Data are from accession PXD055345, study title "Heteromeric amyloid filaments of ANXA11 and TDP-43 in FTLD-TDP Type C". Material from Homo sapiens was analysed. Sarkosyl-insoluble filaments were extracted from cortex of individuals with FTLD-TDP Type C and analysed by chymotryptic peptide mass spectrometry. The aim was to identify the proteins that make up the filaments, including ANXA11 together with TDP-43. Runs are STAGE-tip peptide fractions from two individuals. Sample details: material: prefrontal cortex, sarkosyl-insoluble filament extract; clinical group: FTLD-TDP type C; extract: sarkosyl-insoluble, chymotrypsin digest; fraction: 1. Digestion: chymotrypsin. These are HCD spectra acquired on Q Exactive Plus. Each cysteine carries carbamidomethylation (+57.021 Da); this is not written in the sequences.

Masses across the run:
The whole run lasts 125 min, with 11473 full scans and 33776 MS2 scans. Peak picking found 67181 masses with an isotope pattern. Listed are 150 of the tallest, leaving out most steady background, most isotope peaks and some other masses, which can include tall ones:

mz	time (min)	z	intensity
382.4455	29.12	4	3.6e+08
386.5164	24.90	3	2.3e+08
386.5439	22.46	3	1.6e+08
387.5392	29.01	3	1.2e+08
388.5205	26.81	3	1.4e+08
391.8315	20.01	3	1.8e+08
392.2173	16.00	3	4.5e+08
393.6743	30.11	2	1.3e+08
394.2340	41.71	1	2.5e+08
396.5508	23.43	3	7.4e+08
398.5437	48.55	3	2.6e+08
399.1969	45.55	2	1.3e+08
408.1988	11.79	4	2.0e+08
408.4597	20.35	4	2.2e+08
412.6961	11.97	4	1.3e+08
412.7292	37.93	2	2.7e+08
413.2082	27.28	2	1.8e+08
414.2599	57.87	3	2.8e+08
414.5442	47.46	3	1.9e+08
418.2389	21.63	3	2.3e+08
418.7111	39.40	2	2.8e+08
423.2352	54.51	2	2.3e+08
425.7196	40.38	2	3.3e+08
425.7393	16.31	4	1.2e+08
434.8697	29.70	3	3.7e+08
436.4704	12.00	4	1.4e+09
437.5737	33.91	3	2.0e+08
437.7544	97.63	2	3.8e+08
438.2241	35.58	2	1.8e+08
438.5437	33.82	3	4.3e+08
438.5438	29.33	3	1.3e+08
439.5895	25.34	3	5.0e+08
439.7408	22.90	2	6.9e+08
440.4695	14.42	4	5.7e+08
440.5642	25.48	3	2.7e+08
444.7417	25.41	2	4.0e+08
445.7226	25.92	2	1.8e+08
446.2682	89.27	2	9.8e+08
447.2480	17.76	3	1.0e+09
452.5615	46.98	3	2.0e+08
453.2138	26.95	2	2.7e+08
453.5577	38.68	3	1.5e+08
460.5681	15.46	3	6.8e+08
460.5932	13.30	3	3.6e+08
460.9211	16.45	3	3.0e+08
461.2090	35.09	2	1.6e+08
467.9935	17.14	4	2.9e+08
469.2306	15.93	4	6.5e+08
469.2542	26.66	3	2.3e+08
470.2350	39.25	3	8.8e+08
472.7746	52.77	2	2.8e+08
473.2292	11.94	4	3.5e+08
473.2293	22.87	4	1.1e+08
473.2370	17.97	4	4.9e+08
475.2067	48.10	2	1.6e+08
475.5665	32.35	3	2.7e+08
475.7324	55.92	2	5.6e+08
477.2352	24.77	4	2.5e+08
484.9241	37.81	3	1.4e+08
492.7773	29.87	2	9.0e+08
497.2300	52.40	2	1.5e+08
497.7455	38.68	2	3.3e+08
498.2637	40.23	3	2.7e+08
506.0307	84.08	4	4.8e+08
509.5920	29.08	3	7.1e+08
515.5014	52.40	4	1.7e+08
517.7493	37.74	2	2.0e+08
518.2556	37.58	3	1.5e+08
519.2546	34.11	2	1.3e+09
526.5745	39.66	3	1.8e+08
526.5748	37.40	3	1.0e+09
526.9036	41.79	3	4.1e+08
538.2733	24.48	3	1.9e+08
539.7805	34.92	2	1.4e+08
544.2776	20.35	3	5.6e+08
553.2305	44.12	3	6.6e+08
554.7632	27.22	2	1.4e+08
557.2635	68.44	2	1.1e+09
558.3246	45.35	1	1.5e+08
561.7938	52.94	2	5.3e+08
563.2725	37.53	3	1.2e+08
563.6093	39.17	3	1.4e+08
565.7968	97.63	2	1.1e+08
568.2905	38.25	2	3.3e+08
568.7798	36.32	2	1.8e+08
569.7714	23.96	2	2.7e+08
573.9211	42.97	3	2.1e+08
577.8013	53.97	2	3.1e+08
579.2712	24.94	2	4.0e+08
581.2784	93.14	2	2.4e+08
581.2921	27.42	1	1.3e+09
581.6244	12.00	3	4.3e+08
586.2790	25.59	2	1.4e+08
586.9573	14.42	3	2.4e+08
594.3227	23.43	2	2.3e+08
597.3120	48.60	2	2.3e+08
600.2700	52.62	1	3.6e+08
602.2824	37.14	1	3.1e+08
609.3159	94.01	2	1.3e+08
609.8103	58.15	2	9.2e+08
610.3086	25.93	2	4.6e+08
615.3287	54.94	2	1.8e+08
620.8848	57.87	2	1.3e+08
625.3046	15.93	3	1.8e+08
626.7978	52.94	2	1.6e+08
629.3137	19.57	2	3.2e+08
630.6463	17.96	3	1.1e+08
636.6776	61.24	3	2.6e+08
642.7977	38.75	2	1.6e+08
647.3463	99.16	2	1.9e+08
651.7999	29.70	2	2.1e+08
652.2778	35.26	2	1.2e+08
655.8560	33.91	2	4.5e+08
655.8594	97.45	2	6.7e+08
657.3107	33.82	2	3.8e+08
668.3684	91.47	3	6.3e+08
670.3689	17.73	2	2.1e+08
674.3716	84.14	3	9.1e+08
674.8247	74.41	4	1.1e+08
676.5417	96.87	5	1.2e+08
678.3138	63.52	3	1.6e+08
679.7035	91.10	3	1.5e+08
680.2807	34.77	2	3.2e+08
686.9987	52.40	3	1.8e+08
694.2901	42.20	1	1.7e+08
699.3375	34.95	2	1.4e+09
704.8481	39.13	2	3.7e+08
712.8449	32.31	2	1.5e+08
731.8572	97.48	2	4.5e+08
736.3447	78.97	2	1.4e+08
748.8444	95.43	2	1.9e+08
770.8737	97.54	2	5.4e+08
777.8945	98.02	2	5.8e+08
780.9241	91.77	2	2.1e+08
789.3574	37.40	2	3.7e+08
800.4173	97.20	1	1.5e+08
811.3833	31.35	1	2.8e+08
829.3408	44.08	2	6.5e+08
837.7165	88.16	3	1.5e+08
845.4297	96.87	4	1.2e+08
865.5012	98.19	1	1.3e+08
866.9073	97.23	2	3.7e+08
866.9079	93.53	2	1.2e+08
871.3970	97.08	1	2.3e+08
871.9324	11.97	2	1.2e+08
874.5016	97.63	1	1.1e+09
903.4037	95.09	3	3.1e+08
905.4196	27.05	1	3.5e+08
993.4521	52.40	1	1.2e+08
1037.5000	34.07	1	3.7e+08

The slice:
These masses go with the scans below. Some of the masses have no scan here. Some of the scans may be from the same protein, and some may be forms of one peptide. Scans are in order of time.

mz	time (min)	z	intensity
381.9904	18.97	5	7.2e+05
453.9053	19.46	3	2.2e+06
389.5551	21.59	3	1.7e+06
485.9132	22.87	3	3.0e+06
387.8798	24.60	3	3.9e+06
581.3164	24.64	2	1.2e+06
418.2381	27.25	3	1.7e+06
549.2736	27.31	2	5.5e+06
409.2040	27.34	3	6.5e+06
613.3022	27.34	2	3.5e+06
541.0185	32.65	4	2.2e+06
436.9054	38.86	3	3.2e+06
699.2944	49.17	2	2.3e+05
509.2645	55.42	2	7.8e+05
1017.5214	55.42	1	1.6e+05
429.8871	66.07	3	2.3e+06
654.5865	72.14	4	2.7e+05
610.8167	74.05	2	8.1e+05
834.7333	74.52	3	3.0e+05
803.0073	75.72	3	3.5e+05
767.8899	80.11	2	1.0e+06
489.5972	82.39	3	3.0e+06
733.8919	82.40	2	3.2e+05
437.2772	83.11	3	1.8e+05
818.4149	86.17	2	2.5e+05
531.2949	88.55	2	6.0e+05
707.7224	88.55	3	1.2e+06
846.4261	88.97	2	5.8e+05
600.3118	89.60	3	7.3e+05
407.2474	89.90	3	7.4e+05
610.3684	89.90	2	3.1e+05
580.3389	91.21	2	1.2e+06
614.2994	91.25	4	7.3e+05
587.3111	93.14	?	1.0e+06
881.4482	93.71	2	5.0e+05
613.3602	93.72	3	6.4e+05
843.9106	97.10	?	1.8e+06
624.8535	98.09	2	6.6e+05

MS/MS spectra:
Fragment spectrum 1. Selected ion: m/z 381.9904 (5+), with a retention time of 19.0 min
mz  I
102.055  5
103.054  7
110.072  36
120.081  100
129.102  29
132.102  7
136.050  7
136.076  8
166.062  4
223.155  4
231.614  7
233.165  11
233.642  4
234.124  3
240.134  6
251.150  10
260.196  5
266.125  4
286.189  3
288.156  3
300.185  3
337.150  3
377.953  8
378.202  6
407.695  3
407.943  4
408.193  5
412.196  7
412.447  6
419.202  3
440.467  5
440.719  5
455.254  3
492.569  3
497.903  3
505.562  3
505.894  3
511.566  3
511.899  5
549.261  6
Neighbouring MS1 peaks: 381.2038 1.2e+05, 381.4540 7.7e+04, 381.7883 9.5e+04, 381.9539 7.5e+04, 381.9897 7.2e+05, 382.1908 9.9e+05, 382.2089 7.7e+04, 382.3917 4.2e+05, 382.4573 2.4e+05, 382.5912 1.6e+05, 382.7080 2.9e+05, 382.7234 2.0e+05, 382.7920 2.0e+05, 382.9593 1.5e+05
Top candidate: not identified

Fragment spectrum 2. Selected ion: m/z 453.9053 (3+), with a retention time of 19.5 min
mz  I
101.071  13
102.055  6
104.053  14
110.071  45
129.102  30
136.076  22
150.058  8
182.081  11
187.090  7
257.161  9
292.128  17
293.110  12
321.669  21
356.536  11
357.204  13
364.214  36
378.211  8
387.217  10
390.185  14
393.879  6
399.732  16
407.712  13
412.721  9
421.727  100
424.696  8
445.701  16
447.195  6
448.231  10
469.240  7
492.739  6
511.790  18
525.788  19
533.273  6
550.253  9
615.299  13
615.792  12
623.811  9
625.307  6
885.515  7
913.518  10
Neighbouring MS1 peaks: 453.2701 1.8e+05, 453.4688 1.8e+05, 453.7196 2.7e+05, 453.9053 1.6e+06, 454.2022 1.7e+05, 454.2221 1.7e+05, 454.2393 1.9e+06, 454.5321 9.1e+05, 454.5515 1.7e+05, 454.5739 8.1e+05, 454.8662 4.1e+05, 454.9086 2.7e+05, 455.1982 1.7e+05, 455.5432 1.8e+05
Top candidate: LKRDAESIHQY
How sure: 0.99
Peak assignments: immonium H = 110.071 | immonium Y = 136.076 | b9++ = 525.788 | y2-H2O = 292.128 | b6++ = 357.204 | immonium Q = 101.071 | y10-NH3++ = 615.299 | y2-NH3 = 293.110 | y1 = 182.081 | prec-NH3+++ = 448.231 | b8 = 913.518 | y10++ = 623.811 | b4++ = 257.161 | a8 = 885.515 | y3 = 447.195 | immonium E = 102.055

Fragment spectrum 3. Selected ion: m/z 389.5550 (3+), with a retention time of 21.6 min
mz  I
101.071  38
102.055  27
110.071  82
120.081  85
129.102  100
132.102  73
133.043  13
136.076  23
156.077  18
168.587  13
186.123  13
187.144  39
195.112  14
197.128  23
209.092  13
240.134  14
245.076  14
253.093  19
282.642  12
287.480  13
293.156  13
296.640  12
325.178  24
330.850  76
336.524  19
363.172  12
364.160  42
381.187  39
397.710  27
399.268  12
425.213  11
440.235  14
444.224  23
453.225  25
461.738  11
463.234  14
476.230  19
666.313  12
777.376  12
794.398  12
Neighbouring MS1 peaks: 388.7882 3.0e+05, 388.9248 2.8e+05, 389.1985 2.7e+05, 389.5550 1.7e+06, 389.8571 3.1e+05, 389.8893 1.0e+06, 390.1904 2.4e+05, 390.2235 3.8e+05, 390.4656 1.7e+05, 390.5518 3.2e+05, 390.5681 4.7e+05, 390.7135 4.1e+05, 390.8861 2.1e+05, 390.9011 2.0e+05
Top candidate: KDHVEGKQIL
How sure: 0.99
Peak assignments: immonium H = 110.071 | y1 = 132.102 | b3-NH3 = 364.160 | b3 = 381.187 | immonium Q = 101.071 | b7++ = 397.710 | immonium E = 102.055 | b8-NH3++ = 453.225 | b4-NH3 = 463.234 | b6 = 666.313 | b5-NH3++ = 296.640 | b8++ = 461.738

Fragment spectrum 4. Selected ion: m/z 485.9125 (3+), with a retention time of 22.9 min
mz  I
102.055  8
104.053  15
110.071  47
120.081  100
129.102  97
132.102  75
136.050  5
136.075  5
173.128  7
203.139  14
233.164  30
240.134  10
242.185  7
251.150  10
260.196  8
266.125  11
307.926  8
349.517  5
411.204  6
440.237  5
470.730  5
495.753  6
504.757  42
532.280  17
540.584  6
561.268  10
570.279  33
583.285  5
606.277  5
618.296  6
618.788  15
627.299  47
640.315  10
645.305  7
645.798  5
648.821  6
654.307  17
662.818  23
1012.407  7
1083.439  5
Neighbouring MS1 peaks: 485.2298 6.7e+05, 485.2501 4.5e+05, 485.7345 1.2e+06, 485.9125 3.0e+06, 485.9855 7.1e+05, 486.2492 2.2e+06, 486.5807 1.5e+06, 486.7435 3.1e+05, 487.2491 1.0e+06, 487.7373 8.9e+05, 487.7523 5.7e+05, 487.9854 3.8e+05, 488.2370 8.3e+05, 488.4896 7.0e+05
Top candidate: LKKNHEEEMNAL
How sure: 0.99
Peak assignments: y1 = 132.102 | immonium H = 110.071 | b10++ = 627.299 | b8++ = 504.757 | b9++ = 570.279 | b11++ = 662.818 | b11-NH3++ = 654.307 | b10-NH3++ = 618.788 | immonium M = 104.053 | y2 = 203.139 | b9-H2O++ = 561.268 | immonium E = 102.055 | b2 = 242.185 | b10-H2O++ = 618.296 | b8-H2O++ = 495.753 | b7++ = 440.237

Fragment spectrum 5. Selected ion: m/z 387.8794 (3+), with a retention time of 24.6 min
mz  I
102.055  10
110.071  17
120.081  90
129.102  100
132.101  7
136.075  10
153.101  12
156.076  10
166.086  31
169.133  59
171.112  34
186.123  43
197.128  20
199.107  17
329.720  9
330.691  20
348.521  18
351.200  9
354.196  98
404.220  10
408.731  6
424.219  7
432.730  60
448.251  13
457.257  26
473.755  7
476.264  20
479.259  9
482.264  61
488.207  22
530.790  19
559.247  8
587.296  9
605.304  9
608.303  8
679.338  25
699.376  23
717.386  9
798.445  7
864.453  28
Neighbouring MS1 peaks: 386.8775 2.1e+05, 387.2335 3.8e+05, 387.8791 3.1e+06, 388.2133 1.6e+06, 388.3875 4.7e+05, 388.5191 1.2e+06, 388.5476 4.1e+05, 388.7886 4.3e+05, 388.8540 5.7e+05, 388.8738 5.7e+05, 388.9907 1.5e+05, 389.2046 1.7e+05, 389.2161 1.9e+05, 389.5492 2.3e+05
Top candidate: TPVGKAEQGKF
How sure: 0.99
Peak assignments: y10+++ = 354.196 | immonium F = 120.081 | y9++ = 482.264 | y8++ = 432.730 | PV-CO internal = 169.133 | GK internal = 186.123 | a2 = 171.112 | y1 = 166.086 | y8 = 864.453 | y6 = 679.338 | PV internal = 197.128 | y10++ = 530.790 | b2 = 199.107 | y7++ = 404.220 | immonium E = 102.055 | y3 = 351.200 | y4 = 479.259 | y5 = 608.303 | y9-NH3++ = 473.755 | y8-NH3++ = 424.219

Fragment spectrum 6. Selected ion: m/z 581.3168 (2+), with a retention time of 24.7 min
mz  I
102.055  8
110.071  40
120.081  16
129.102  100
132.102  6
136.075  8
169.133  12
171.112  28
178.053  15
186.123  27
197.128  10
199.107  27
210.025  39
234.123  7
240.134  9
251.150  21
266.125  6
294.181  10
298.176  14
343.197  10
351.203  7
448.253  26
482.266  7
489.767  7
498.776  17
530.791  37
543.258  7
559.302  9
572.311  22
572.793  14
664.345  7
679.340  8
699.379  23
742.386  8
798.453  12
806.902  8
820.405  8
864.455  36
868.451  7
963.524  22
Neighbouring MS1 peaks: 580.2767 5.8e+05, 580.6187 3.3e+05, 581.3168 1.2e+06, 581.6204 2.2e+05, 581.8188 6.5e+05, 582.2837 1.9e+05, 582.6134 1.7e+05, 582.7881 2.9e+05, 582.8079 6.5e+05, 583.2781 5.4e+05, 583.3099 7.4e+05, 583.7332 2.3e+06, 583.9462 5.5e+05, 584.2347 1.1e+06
Same neutral mass as scan 5, in a different charge state and at about the same time. The peaks in common include scan 5's b2, y3, y6, y8, y9++ and y10++.
Top candidate: TPVGKAEQGKF
How sure: 0.99
Peak assignments: y10++ = 530.791 | y8 = 864.455 | a2 = 171.112 | b2 = 199.107 | y9 = 963.524 | prec-H2O++ = 572.311 | b10++ = 498.776 | immonium F = 120.081 | b3 = 298.176 | y2 = 294.181 | y6 = 679.340 | immonium E = 102.055 | y3 = 351.203 | b9 = 868.451 | b10-H2O++ = 489.767 | y9++ = 482.266

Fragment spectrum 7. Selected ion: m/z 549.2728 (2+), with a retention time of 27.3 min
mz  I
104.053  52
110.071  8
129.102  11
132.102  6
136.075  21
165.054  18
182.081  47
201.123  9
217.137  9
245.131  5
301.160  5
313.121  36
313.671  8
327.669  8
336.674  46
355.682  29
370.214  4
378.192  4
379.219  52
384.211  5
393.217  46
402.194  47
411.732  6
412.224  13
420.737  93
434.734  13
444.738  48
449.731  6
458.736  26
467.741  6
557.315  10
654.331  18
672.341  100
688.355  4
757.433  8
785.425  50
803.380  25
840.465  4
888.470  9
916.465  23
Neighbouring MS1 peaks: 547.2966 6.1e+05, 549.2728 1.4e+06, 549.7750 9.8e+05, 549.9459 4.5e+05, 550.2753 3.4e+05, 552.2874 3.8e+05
Top candidate: SGRKGADIMY
How sure: 0.99
Peak assignments: b7 = 672.341 | immonium M = 104.053 | b8 = 785.425 | y1 = 182.081 | b8++ = 393.217 | b7++ = 336.674 | y2 = 313.121 | b9++ = 458.736 | b9 = 916.465 | immonium Y = 136.075 | b7-H2O = 654.331 | b6 = 557.315 | IM-CO internal = 217.137 | a9 = 888.470 | b7-H2O++ = 327.669 | a8 = 757.433 | b9-H2O++ = 449.731 | IM internal = 245.131 | b3 = 301.160 | b8-H2O++ = 384.211

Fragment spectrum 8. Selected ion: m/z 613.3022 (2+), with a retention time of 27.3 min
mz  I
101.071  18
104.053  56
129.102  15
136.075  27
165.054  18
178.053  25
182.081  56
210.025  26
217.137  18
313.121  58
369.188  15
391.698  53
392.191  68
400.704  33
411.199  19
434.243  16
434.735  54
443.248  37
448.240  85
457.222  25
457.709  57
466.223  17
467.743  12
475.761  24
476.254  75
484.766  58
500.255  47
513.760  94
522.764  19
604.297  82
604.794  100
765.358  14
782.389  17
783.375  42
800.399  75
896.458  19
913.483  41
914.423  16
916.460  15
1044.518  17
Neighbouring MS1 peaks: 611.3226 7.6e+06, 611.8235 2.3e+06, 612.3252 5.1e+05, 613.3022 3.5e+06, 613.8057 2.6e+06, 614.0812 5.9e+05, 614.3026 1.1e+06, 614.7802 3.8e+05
Relative to scan 7, the neutral mass is about 128.06 Da heavier. The two peak together, so the shorter may have broken off the longer in the ion source. The peaks in common include that scan's y1 and y2. Moved by the same mass, divided by the ion's charge: that scan's b7 to 800.399 (b8 here), b7++ to 400.704 (b8++ here), b8 to 913.483 (b9 here), b9 to 1044.518 (b10 here), b9++ to 522.764 (b10++ here).
Top candidate: QSGRKGADIMY
How sure: 0.85
Peak assignments: prec-NH3++ = 604.794 | b10-H2O++ = 513.760 | b9-H2O++ = 448.240 | prec-H2O++ = 604.297 | b8 = 800.399 | b8-NH3++ = 392.191 | y2 = 313.121 | y1 = 182.081 | immonium M = 104.053 | b8-H2O++ = 391.698 | b8-NH3 = 783.375 | b9 = 913.483 | b8++ = 400.704 | immonium Y = 136.075 | b10++ = 522.764 | b9-NH3 = 896.458 | a1 = 101.071 | b8-H2O = 782.389 | b10 = 1044.518

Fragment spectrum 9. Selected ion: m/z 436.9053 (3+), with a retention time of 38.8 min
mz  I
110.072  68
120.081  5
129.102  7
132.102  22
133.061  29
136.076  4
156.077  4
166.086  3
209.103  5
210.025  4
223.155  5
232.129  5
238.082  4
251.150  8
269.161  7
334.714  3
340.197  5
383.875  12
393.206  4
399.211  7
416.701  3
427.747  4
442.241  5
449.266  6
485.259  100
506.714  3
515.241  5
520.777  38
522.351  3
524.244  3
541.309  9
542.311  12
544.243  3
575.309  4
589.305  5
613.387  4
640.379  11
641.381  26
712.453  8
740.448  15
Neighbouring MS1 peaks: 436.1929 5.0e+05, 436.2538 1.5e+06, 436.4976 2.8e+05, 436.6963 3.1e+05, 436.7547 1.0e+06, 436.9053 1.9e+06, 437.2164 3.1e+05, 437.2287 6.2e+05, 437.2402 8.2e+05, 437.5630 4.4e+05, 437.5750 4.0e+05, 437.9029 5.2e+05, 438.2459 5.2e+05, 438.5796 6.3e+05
Top candidate: RRLLEGEDAHL
How sure: 0.99
Peak assignments: b8++ = 485.259 | immonium H = 110.072 | b9++ = 520.777 | y1 = 132.102 | y2-H2O = 251.150 | y2 = 269.161 | b10++ = 589.305 | AH internal = 209.103 | y3 = 340.197 | b7++ = 427.747 | b5++ = 334.714 | b4-NH3 = 522.351

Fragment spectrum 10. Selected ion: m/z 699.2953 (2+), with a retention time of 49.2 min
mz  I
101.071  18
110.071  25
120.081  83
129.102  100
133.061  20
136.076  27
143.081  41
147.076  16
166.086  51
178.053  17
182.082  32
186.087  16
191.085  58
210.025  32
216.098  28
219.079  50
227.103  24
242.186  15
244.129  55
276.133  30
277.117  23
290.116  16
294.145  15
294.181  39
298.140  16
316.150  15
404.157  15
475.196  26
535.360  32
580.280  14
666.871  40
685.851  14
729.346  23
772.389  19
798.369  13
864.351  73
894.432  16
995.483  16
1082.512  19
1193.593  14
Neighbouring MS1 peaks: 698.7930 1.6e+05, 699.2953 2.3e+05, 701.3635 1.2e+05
Top candidate: AM(ox)ANAGPDTNGSQF with an M+1 precursor
How sure: 0.60
Close rivals: SMANAGPDTNGSQF with an M+1 precursor 0.30
The fragments do not clearly separate these candidates.
Peak assignments, taking the likeliest candidate: immonium F = 120.081 | a2 = 191.085 | y1 = 166.086 | b2 = 219.079 | y2-H2O = 276.133 | b5 = 475.196 | y2-NH3 = 277.117 | immonium Q = 101.071 | b3 = 290.116 | y2 = 294.145 | b4 = 404.157

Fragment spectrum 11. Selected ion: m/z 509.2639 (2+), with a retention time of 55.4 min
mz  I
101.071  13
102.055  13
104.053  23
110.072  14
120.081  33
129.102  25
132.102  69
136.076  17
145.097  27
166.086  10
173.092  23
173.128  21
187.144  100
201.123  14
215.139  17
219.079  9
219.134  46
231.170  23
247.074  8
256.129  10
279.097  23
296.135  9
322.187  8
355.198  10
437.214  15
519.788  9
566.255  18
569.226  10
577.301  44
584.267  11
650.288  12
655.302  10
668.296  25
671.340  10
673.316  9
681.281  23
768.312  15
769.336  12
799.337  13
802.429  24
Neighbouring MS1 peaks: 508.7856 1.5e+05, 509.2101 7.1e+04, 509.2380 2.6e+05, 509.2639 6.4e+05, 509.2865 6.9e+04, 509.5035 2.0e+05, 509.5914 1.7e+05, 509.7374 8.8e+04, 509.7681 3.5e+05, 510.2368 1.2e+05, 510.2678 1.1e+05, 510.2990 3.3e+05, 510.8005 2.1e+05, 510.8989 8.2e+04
Top candidate: TATVDNANVL
How sure: 0.90
Peak assignments: y1 = 132.102 | a2 = 145.097 | y2 = 231.170 | b2 = 173.092 | b8-H2O = 769.336 | b6-H2O = 584.267 | b7-H2O = 655.302 | b3-H2O = 256.129 | b4-H2O = 355.198 | b7 = 673.316

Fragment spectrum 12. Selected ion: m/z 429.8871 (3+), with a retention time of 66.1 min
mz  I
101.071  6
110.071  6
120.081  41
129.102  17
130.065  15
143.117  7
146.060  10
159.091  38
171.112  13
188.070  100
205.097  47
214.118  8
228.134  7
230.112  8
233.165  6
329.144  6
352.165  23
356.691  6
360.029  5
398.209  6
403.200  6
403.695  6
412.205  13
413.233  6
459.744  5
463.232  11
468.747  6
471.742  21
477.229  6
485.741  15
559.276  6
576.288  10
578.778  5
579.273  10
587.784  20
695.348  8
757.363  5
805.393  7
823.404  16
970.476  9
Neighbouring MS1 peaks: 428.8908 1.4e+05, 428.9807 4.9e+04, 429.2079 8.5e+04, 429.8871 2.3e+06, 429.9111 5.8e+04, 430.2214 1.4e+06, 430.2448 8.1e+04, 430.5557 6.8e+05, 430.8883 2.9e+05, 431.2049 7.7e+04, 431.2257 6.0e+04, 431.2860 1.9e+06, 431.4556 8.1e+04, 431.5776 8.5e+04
Top candidate: LGGVDKHTQFW
How sure: 0.99
Peak assignments: y1 = 205.097 | immonium F = 120.081 | immonium W = 159.091 | y2 = 352.165 | y10++ = 587.784 | b2 = 171.112 | y10-NH3++ = 579.273 | TQ internal = 230.112 | GGV internal = 214.118 | b3 = 228.134 | a2 = 143.117 | b9++ = 468.747 | y9++ = 559.276 | GGVD internal = 329.144 | immonium H = 110.071 | immonium Q = 101.071 | y10-H2O++ = 578.778 | b9-H2O++ = 459.744

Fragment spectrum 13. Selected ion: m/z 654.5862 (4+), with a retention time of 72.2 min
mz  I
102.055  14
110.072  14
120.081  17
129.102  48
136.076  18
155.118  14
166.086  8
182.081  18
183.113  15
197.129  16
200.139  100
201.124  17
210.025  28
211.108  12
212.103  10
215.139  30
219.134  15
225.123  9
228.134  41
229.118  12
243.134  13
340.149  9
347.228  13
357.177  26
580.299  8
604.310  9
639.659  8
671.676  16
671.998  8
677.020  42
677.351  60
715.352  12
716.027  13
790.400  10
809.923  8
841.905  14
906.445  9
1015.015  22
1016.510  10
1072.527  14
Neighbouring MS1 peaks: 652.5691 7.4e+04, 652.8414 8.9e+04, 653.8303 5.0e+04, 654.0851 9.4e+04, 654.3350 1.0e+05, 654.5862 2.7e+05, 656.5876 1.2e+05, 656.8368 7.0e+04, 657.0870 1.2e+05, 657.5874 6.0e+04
Top candidate: NLEIDPNAQCVKQEEKEQIKSL with an M+2 precursor
How sure: 0.90
Peak assignments: a2 = 200.139 | y17+++ isotope = 677.351 | y17+++ = 677.020 | b2 = 228.134 | LE-CO internal = 215.139 | b3 = 357.177 | y17++ = 1015.015 | y2-H2O = 201.124 | y2 = 219.134 | immonium E = 102.055 | y18++ = 1072.527 | LE internal = 243.134 | y3 = 347.228 | b2-NH3 = 211.108 | ID internal = 229.118 | y18+++ = 715.352 | PN internal = 212.103 | LE-H2O internal = 225.123 | b3-NH3 = 340.149 | y13++ = 809.923

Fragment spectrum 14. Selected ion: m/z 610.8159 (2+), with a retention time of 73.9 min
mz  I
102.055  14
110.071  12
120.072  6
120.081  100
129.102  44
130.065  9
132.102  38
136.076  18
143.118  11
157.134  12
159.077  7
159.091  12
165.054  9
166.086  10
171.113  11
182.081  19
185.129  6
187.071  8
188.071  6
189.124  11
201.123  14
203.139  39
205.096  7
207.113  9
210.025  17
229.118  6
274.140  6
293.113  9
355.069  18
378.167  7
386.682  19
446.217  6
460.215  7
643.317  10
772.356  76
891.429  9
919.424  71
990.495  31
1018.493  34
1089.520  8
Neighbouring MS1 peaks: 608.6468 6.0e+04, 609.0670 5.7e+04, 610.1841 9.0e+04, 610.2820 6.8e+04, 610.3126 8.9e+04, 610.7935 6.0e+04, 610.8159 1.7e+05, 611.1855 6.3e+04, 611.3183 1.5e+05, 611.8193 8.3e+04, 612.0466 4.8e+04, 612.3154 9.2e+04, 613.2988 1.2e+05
Top candidate: RTAAENEFVAL
How sure: 0.65
Close rivals: RATAENEFVAL 0.25
The fragments do not clearly separate these candidates.
Peak assignments, taking the likeliest candidate: immonium F = 120.081 | b7 = 772.356 | b8 = 919.424 | y2 = 203.139 | y1 = 132.102 | b9 = 1018.493 | a9 = 990.495 | b7++ = 386.682 | immonium E = 102.055 | VA internal = 171.113 | VA-CO internal = 143.118 | b6 = 643.317 | a8 = 891.429 | b10 = 1089.520 | b7-NH3++ = 378.167 | b8++ = 460.215 | y2-H2O = 185.129

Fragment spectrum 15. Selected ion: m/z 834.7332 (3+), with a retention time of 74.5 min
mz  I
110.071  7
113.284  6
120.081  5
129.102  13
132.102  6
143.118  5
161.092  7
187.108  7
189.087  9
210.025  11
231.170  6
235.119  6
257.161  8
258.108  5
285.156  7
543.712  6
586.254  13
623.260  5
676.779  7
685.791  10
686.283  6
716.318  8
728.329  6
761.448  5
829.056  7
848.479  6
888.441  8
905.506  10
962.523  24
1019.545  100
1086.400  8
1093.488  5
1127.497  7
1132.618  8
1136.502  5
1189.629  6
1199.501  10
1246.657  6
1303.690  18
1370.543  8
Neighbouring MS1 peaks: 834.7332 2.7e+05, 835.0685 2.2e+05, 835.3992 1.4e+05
Top candidate: TSSSSM(ox)KGSCGIGGGIGGGSSRISSVL
How sure: 0.90
Peak assignments: y11 = 1019.545 | y10 = 962.523 | y15 = 1303.690 | y9 = 905.506 | b12 = 1199.501 | b15++ = 685.791 | b2 = 189.087 | y12 = 1132.618 | GIGG internal = 285.156 | a2 = 161.092 | b25-H2O++ = 1127.497 | prec-NH3+++ = 829.056 | b15-H2O++ = 676.779 | SV internal = 187.108 | y1 = 132.102 | b11++ = 543.712 | y2 = 231.170 | y14 = 1246.657 | y8 = 848.479 | b25++ = 1136.502 | b3-H2O = 258.108 | y7 = 761.448

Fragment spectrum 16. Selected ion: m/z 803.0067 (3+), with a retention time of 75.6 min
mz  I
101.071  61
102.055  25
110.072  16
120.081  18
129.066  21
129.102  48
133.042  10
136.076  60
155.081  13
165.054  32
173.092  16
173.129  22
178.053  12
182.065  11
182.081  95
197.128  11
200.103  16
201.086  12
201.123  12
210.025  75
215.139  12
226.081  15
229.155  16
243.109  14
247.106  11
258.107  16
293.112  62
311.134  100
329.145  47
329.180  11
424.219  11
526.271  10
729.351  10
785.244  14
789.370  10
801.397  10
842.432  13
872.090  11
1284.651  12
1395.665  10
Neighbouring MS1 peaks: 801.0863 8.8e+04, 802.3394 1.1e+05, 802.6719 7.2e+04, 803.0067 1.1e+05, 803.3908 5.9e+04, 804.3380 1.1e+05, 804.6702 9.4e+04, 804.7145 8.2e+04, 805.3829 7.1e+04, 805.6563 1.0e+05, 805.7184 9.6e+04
Top candidate: unknown

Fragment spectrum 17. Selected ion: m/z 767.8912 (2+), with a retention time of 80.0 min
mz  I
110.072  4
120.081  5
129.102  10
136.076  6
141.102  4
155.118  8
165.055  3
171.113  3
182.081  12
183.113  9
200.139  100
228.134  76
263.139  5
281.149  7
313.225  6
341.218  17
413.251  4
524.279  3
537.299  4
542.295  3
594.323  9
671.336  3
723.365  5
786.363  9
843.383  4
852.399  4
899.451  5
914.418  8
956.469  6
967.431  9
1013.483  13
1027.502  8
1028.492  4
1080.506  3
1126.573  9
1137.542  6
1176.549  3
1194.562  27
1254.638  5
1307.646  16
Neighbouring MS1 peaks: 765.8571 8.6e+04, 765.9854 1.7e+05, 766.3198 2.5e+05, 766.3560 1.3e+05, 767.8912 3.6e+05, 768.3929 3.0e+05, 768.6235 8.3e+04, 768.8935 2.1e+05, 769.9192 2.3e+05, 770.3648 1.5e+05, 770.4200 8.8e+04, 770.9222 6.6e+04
Top candidate: NIIGGLDEEGKGAVY
How sure: 0.99
Peak assignments: a2 = 200.139 | b2 = 228.134 | y12 = 1194.562 | b3 = 341.218 | y13 = 1307.646 | y1 = 182.081 | b11 = 1126.573 | y9 = 967.431 | y6 = 594.323 | y2 = 281.149 | y11 = 1137.542 | immonium Y = 136.076 | a3 = 313.225 | y2-H2O = 263.139 | b13 = 1254.638 | y7 = 723.365 | y8 = 852.399 | y5 = 537.299 | y12-H2O = 1176.549 | IG internal = 171.113

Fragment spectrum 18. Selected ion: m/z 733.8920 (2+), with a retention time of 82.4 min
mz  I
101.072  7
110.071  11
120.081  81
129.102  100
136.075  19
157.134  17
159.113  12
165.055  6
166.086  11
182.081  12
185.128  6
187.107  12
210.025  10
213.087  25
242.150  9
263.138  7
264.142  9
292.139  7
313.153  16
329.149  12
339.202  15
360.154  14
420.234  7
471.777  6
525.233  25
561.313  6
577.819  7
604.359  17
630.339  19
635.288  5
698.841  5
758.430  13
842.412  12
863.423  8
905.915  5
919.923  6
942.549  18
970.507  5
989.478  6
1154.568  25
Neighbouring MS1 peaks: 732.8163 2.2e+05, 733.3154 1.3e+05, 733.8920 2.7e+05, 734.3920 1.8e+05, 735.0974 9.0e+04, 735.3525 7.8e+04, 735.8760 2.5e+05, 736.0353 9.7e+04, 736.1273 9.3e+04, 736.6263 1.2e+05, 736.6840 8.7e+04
Top candidate: AIKPGHPLQPDFF
How sure: 0.99
Peak assignments: immonium F = 120.081 | y10 = 1154.568 | PD internal = 213.087 | y4 = 525.233 | PGHPLQ internal = 630.339 | b9 = 942.549 | b6 = 604.359 | a2 = 157.134 | y2 = 313.153 | PLQ internal = 339.202 | PDF internal = 360.154 | y1 = 166.086 | immonium H = 110.071 | LQ internal = 242.150 | y7 = 863.423 | b11++ = 577.819 | immonium Q = 101.072 | PGH internal = 292.139 | KPGH internal = 420.234 | b2 = 185.128 | b9++ = 471.777 | y5-H2O = 635.288

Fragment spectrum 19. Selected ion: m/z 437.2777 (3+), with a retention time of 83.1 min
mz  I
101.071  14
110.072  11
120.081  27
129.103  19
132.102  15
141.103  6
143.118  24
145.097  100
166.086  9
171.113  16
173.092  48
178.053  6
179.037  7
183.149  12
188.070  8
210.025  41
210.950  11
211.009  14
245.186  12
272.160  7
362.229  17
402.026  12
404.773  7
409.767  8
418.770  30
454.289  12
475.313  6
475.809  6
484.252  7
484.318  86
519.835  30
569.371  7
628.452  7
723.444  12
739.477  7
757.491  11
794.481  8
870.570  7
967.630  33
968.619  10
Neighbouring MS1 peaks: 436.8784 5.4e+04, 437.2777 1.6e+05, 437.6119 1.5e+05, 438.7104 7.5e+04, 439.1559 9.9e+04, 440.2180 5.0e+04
Top candidate: TAVAPIERVKLL
How sure: 0.99
Peak assignments: a2 = 145.097 | y8++ = 484.318 | b2 = 173.092 | y8 = 967.630 | y9++ = 519.835 | AV-CO internal = 143.118 | AV internal = 171.113 | y1 = 132.102 | y2 = 245.186 | y6 = 757.491 | y10++ = 569.371 | y5 = 628.452 | y6-H2O = 739.477 | b3 = 272.160 | y7 = 870.570 | y8-NH3++ = 475.809 | y8-H2O++ = 475.313

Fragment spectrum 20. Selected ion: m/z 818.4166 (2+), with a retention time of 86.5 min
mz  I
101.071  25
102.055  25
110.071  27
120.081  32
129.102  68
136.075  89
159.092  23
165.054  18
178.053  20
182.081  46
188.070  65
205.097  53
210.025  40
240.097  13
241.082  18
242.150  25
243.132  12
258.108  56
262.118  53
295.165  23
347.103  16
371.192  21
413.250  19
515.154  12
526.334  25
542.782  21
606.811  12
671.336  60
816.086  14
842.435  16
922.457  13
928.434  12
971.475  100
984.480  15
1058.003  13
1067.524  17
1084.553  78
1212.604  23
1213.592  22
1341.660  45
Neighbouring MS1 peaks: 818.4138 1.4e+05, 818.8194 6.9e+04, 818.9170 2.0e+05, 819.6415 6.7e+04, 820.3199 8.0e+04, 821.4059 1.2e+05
Top candidate: KGQVLNSDELQELY
How sure: 0.99
Peak assignments: b9 = 971.475 | immonium Y = 136.075 | b10 = 1084.553 | b12++ = 671.336 | QE internal = 258.108 | y1 = 182.081 | b12 = 1341.660 | immonium E = 102.055 | immonium Q = 101.071 | b5 = 526.334 | LQ internal = 242.150 | y2 = 295.165 | b11 = 1212.604 | b10++ = 542.782 | ELQ internal = 371.192 | b4 = 413.250 | b10-NH3 = 1067.524 | b8 = 842.435 | QE-H2O internal = 240.097 | b11++ = 606.811 | EL internal = 243.132

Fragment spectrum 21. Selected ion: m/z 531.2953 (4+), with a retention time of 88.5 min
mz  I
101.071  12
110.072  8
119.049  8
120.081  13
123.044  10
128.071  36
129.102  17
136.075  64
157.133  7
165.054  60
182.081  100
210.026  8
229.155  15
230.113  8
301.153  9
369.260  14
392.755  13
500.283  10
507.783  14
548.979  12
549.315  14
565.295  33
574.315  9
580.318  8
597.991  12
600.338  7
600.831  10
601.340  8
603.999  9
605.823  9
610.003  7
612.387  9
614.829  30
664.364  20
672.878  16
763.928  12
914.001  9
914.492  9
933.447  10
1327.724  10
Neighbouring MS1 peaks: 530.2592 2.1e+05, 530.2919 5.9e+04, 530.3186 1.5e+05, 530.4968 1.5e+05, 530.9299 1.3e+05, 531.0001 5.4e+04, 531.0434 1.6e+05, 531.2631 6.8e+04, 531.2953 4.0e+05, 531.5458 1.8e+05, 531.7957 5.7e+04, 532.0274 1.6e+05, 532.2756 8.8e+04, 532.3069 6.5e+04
Top candidate: RIVKDSLSDDVVKATQAIY with an M+1 precursor
How sure: 0.99
Peak assignments: y1 = 182.081 | immonium Y = 136.075 | b10++ = 565.295 | b11++ = 614.829 | b12++ = 664.364 | b3 = 369.260 | b9++ = 507.783 | b14++ = 763.928 | immonium Q = 101.071 | b12 = 1327.724 | b17++ = 914.001 | b5 = 612.387 | b11-H2O++ = 605.823 | TQ internal = 230.113

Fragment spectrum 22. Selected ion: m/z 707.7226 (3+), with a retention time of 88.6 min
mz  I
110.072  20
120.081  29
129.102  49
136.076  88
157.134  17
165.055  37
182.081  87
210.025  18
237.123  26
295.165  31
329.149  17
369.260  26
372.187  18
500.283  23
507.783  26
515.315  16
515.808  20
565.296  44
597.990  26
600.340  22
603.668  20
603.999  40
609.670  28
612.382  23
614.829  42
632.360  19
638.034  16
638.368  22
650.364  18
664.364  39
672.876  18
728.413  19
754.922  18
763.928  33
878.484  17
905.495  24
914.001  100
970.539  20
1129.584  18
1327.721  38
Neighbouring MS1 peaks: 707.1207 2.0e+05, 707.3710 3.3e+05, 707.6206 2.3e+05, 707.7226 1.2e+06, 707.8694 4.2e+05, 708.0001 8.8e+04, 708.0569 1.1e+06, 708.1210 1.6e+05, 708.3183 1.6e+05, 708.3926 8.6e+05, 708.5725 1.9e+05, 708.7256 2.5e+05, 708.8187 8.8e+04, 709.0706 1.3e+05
Top candidate: RIVKDSLSDDVVKATQAIY
How sure: 0.99
Peak assignments: b17++ = 914.001 | immonium Y = 136.076 | y1 = 182.081 | b10++ = 565.296 | b11++ = 614.829 | b12++ = 664.364 | b12 = 1327.721 | b14++ = 763.928 | y2 = 295.165 | b9++ = 507.783 | b3 = 369.260 | b17-NH3++ = 905.495 | b5 = 612.382 | b18++ = 970.539 | b13++ = 728.413 | ATQA internal = 372.187 | b14-H2O++ = 754.922 | b10 = 1129.584 | b16++ = 878.484

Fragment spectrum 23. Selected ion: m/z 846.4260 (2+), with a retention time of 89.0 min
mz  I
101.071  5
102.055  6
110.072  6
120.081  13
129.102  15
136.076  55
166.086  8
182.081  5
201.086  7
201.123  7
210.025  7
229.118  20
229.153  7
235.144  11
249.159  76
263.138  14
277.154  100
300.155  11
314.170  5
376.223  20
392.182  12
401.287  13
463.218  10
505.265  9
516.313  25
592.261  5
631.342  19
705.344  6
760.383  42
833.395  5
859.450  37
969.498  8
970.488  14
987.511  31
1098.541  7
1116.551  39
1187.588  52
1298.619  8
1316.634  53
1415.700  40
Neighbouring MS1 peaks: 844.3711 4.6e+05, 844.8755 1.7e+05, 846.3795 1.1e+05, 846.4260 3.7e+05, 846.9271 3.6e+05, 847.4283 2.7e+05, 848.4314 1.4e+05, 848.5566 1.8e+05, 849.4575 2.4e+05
Top candidate: IYVEAEQVEDDRLL
How sure: 0.99
Peak assignments: b2 = 277.154 | a2 = 249.159 | immonium Y = 136.076 | y11 = 1316.634 | y10 = 1187.588 | y6 = 760.383 | y12 = 1415.700 | y9 = 1116.551 | y7 = 859.450 | y8 = 987.511 | y4 = 516.313 | VE internal = 229.118 | b3 = 376.223 | y5 = 631.342 | YV internal = 263.138 | y8-NH3 = 970.488 | y3 = 401.287 | YVE internal = 392.182 | YV-CO internal = 235.144 | VEA internal = 300.155 | YVEA internal = 463.218 | b4 = 505.265 | y11-H2O = 1298.619 | y8-H2O = 969.498 | VE-CO internal = 201.123 | EA internal = 201.086 | y9-H2O = 1098.541 | b6 = 705.344 | immonium E = 102.055 | immonium Q = 101.071 | b7 = 833.395

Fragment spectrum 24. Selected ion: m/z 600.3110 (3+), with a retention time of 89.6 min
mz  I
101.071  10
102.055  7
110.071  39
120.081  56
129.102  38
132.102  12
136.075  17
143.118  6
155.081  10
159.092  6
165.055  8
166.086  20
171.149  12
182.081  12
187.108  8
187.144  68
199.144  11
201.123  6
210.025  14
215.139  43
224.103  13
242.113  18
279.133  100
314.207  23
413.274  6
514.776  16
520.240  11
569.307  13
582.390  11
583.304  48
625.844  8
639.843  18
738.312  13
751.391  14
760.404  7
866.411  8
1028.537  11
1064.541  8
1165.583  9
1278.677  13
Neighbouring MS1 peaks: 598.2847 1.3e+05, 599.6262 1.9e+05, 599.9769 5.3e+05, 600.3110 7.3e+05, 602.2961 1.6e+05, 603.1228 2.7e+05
Top candidate: TLVVKWGDEHIPGSPY with an M+1 precursor
How sure: 0.99
Peak assignments: y2 = 279.133 | a2 = 187.144 | b10++ = 583.304 | b2 = 215.139 | immonium H = 110.071 | b3 = 314.207 | b11++ = 639.843 | PGS internal = 242.113 | immonium Y = 136.075 | b9++ = 514.776 | b14-H2O++ = 751.391 | b11 = 1278.677 | PGS-H2O internal = 224.103 | y1 = 182.081 | VV-CO internal = 171.149 | b9 = 1028.537 | y5 = 520.240 | VV internal = 199.144 | PG internal = 155.081 | b10 = 1165.583 | b14++ = 760.404 | immonium E = 102.055 | immonium W = 159.092 | b4 = 413.274

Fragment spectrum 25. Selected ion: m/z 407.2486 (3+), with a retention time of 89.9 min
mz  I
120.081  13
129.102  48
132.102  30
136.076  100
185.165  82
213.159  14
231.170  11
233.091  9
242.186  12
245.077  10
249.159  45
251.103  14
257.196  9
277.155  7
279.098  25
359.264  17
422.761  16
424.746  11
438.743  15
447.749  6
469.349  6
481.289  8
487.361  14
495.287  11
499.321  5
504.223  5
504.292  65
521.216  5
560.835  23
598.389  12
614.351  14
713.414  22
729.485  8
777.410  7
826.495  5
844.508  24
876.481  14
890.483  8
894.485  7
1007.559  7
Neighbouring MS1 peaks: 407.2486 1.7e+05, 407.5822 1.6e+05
Top candidate: VLYDELKKVI
How sure: 0.99
Peak assignments: immonium Y = 136.076 | a2 = 185.165 | y8++ = 504.292 | LY-CO internal = 249.159 | y1 = 132.102 | YD internal = 279.098 | y7 = 844.508 | y9++ = 560.835 | y3 = 359.264 | y7++ = 422.761 | YD-CO internal = 251.103 | y4 = 487.361 | b2 = 213.159 | LK internal = 242.186 | b8++ = 495.287 | y2 = 231.170 | DE internal = 245.077 | KK internal = 257.196 | y6 = 729.485 | LY internal = 277.155 | y4-H2O = 469.349 | ELKK internal = 499.321 | y7-H2O = 826.495

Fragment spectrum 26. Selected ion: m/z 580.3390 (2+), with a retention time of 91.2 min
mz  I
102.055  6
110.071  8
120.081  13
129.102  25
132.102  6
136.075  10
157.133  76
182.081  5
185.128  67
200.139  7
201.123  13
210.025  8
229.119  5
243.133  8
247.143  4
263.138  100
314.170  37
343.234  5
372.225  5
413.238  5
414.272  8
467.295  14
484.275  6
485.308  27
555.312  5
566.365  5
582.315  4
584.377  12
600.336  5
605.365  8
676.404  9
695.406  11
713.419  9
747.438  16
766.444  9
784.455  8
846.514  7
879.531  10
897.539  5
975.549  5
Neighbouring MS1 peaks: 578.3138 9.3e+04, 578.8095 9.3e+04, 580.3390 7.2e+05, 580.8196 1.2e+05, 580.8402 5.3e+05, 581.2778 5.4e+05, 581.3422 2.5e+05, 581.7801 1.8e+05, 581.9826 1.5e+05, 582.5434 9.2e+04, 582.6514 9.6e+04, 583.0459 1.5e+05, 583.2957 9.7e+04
Top candidate: ALEVAAKTLPF
How sure: 0.99
Peak assignments: y2 = 263.138 | a2 = 157.133 | b2 = 185.128 | b3 = 314.170 | y7 = 747.438 | immonium F = 120.081 | EV-CO internal = 201.123 | b9-H2O = 879.531 | b8-H2O = 766.444 | y6 = 676.404 | AKTL internal = 414.272 | LE internal = 243.133 | b8 = 784.455 | y5 = 605.365 | y8 = 846.514 | AK internal = 200.139 | immonium E = 102.055 | b5 = 484.275 | EV internal = 229.119 | KTL internal = 343.234 | y9 = 975.549 | b9 = 897.539 | b4 = 413.238 | AAKT internal = 372.225 | b6 = 555.312

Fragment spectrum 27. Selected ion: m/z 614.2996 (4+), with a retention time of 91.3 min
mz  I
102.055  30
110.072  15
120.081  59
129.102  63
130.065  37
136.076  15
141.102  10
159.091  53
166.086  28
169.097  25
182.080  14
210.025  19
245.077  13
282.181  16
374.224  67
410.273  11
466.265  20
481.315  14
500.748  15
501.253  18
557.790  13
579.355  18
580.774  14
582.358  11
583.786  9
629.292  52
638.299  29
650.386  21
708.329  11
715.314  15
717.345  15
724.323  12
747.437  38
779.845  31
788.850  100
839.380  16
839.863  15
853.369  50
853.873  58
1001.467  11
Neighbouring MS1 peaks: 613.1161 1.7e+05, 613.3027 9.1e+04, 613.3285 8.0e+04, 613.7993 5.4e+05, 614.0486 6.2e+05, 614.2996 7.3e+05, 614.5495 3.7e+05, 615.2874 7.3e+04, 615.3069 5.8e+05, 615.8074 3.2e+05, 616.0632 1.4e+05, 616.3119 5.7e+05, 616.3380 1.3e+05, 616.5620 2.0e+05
Top candidate: EATDARRAFPCWDEPAIKATF with an M+2 precursor
How sure: 0.90
Peak assignments: b13++ = 788.850 | y7++ = 374.224 | immonium F = 120.081 | b14++ isotope = 853.873 | immonium W = 159.091 | b11-H2O++ = 629.292 | b14++ = 853.369 | y7 = 747.437 | b13-H2O++ = 779.845 | a1 = 102.055 | b11++ = 638.299 | y1 = 166.086 | PA internal = 169.097 | y6 = 650.386 | y4 = 466.265 | b9-H2O++ isotope = 501.253 | y5 = 579.355 | PAI internal = 282.181 | b9-H2O++ = 500.748 | PAIKA internal = 481.315 | DE internal = 245.077 | PAIKAT internal = 582.358 | PAIK internal = 410.273 | PA-CO internal = 141.102

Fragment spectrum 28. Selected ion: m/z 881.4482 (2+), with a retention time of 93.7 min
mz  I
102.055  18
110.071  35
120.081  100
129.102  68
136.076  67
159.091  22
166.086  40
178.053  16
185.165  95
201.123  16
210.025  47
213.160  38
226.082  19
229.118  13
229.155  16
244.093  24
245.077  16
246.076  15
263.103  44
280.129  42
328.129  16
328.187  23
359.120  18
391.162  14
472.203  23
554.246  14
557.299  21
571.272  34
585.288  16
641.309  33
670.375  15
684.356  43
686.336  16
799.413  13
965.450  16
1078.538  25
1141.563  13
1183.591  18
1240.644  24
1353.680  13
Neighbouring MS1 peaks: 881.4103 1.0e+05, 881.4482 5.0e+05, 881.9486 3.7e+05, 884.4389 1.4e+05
Top candidate: VIDENILKEEGIENF
How sure: 0.99
Peak assignments: immonium F = 120.081 | a2 = 185.165 | y2-NH3 = 263.103 | b6 = 684.356 | y2 = 280.129 | y1 = 166.086 | b2 = 213.160 | b5 = 571.272 | y9 = 1078.538 | EN internal = 244.093 | b11 = 1240.644 | b3 = 328.187 | IDEN internal = 472.203 | EN-H2O internal = 226.082 | immonium E = 102.055 | DEN internal = 359.120 | y8 = 965.450 | DE internal = 245.077 | ID-CO internal = 201.123 | b5-NH3 = 554.246 | y3-H2O = 391.162 | ID internal = 229.118

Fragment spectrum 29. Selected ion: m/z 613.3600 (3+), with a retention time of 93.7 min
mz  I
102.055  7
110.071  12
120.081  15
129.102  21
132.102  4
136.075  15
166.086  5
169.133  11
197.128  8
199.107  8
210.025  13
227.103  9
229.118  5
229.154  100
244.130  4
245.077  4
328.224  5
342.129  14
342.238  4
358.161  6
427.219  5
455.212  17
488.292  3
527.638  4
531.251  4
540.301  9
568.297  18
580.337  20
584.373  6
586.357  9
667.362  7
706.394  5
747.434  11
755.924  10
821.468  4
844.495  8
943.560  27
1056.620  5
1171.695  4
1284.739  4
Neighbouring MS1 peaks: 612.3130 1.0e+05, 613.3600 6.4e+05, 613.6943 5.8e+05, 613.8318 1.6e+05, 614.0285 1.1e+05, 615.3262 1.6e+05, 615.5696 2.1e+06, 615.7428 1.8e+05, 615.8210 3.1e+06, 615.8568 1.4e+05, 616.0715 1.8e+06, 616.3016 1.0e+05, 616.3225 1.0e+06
Top candidate: VPEDLLPVYKEKVVPL
How sure: 0.90
Peak assignments: y2 = 229.154 | y15+++ = 580.337 | PEDLL internal = 568.297 | PEDL internal = 455.212 | immonium Y = 136.075 | PED internal = 342.129 | a2 = 169.133 | b13++ = 755.924 | PE internal = 227.103 | y10++ = 586.357 | b2 = 197.128 | PE-CO internal = 199.107 | immonium E = 102.055 | b6 = 667.362 | EDL internal = 358.161 | DL internal = 229.118 | y3 = 328.224 | b12++ = 706.394 | y1 = 132.102 | y10 = 1171.695 | y14++ = 821.468 | ED internal = 245.077 | y8++ = 488.292

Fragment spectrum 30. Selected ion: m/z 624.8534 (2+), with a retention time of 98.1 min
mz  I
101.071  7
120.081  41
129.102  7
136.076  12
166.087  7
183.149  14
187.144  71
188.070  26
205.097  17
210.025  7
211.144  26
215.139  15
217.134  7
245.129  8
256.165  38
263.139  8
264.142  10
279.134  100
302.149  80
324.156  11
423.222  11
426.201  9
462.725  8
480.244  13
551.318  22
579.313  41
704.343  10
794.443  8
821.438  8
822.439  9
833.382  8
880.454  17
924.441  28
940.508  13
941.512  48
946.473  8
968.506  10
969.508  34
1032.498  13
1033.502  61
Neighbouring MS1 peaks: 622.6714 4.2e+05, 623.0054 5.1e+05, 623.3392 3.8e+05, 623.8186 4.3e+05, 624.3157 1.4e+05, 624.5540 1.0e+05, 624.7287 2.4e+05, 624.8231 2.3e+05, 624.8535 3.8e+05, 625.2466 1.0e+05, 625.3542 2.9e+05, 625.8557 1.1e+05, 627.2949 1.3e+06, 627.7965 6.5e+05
Top candidate: AALLPPEVGVPW
How sure: 0.85
Peak assignments: y2 = 302.149 | b3 = 256.165 | y8 = 880.454 | y1 = 205.097

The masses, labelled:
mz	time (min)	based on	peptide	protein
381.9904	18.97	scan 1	unassigned	-
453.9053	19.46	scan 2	LKRDAESIHQY	NPEPPS
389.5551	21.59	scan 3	KDHVEGKQIL	NPEPPS
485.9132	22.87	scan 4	LKKNHEEEMNAL	KRT14 (or a close relative), a contaminant
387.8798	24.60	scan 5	TPVGKAEQGKF	NPEPPS (or a close relative)
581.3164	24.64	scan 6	TPVGKAEQGKF	NPEPPS (or a close relative)
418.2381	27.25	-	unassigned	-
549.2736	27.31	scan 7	SGRKGADIMY	SLC25A6 (or a close relative)
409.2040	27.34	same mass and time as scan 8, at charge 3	QSGRKGADIMY	SLC25A6 (or a close relative)
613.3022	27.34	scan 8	QSGRKGADIMY	SLC25A6 (or a close relative)
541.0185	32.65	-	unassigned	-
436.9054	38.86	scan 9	RRLLEGEDAHL	KRT14 (or a close relative), a contaminant
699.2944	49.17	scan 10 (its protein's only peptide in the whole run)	AM(ox)ANAGPDTNGSQF with an M+1 precursor (uncertain)	PPIL1, if the peptide is right (rests on one peptide)
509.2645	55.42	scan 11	TATVDNANVL	KRT14 (or a close relative), a contaminant
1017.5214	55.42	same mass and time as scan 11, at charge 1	TATVDNANVL	KRT14 (or a close relative), a contaminant
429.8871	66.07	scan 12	LGGVDKHTQFW	SLC25A6
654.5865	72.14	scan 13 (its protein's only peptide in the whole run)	NLEIDPNAQCVKQEEKEQIKSL with an M+2 precursor	KRT83 (or a close relative), a contaminant (rests on one peptide)
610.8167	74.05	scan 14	RTAAENEFVAL (uncertain)	-
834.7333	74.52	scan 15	TSSSSM(ox)KGSCGIGGGIGGGSSRISSVL	KRT14 (or a close relative), a contaminant
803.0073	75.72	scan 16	unassigned	-
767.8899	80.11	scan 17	NIIGGLDEEGKGAVY	PSMB1
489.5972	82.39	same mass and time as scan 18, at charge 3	AIKPGHPLQPDFF	HSDL2
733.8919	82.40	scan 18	AIKPGHPLQPDFF	HSDL2
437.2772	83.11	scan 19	TAVAPIERVKLL	SLC25A6 (or a close relative)
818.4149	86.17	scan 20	KGQVLNSDELQELY	PDXK
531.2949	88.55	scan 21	RIVKDSLSDDVVKATQAIY with an M+1 precursor	HSDL2
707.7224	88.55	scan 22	RIVKDSLSDDVVKATQAIY	HSDL2
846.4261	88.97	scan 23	IYVEAEQVEDDRLL	NPEPPS
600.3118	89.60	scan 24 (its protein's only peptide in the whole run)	TLVVKWGDEHIPGSPY with an M+1 precursor	FLNA (rests on one peptide)
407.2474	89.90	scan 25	VLYDELKKVI	SLC25A6
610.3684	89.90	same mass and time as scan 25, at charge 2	VLYDELKKVI	SLC25A6
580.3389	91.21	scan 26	ALEVAAKTLPF	NPEPPS (or a close relative)
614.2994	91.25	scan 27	EATDARRAFPCWDEPAIKATF with an M+2 precursor	NPEPPS
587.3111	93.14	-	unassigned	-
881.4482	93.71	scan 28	VIDENILKEEGIENF	HSDL2
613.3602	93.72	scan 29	VPEDLLPVYKEKVVPL	PDXK
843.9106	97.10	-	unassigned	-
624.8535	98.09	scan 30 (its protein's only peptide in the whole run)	AALLPPEVGVPW	TYSND1 (rests on one peptide)

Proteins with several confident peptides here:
- Scans 2, 3, 5, 6, 23, 26 and 27: 6 peptides of Puromycin-sensitive aminopeptidase (NPEPPS, P55786). These scans cover residues 180-200, 270-291, 506-519, 730-739 and 898-908 of its 919 residues. 2 of the peptides could also come from a close relative.
- Scans 4, 9, 11 and 15: 4 peptides of Keratin, type I cytoskeletal 14 (KRT14, P02533), a common contaminant. These scans cover residues 9-35, 178-187, 249-260 and 416-426 of its 472 residues. 3 of the peptides could also come from a close relative.
- Scans 7, 8, 12, 19 and 25: 5 peptides of ADP/ATP translocase 3 (SLC25A6, P12236). These scans cover residues 24-35, 100-110, 241-251 and 289-298 of its 298 residues. 3 of the peptides could also come from a close relative.
- Scans 18, 21, 22 and 28: 3 peptides of Hydroxysteroid dehydrogenase-like protein 2 (HSDL2, Q6YN16). These scans cover residues 243-257, 261-273 and 315-333 of its 418 residues.
- Scans 20 and 29: 2 peptides of Pyridoxal kinase (PDXK, O00764). These scans cover residues 53-66 and 128-143 of its 312 residues.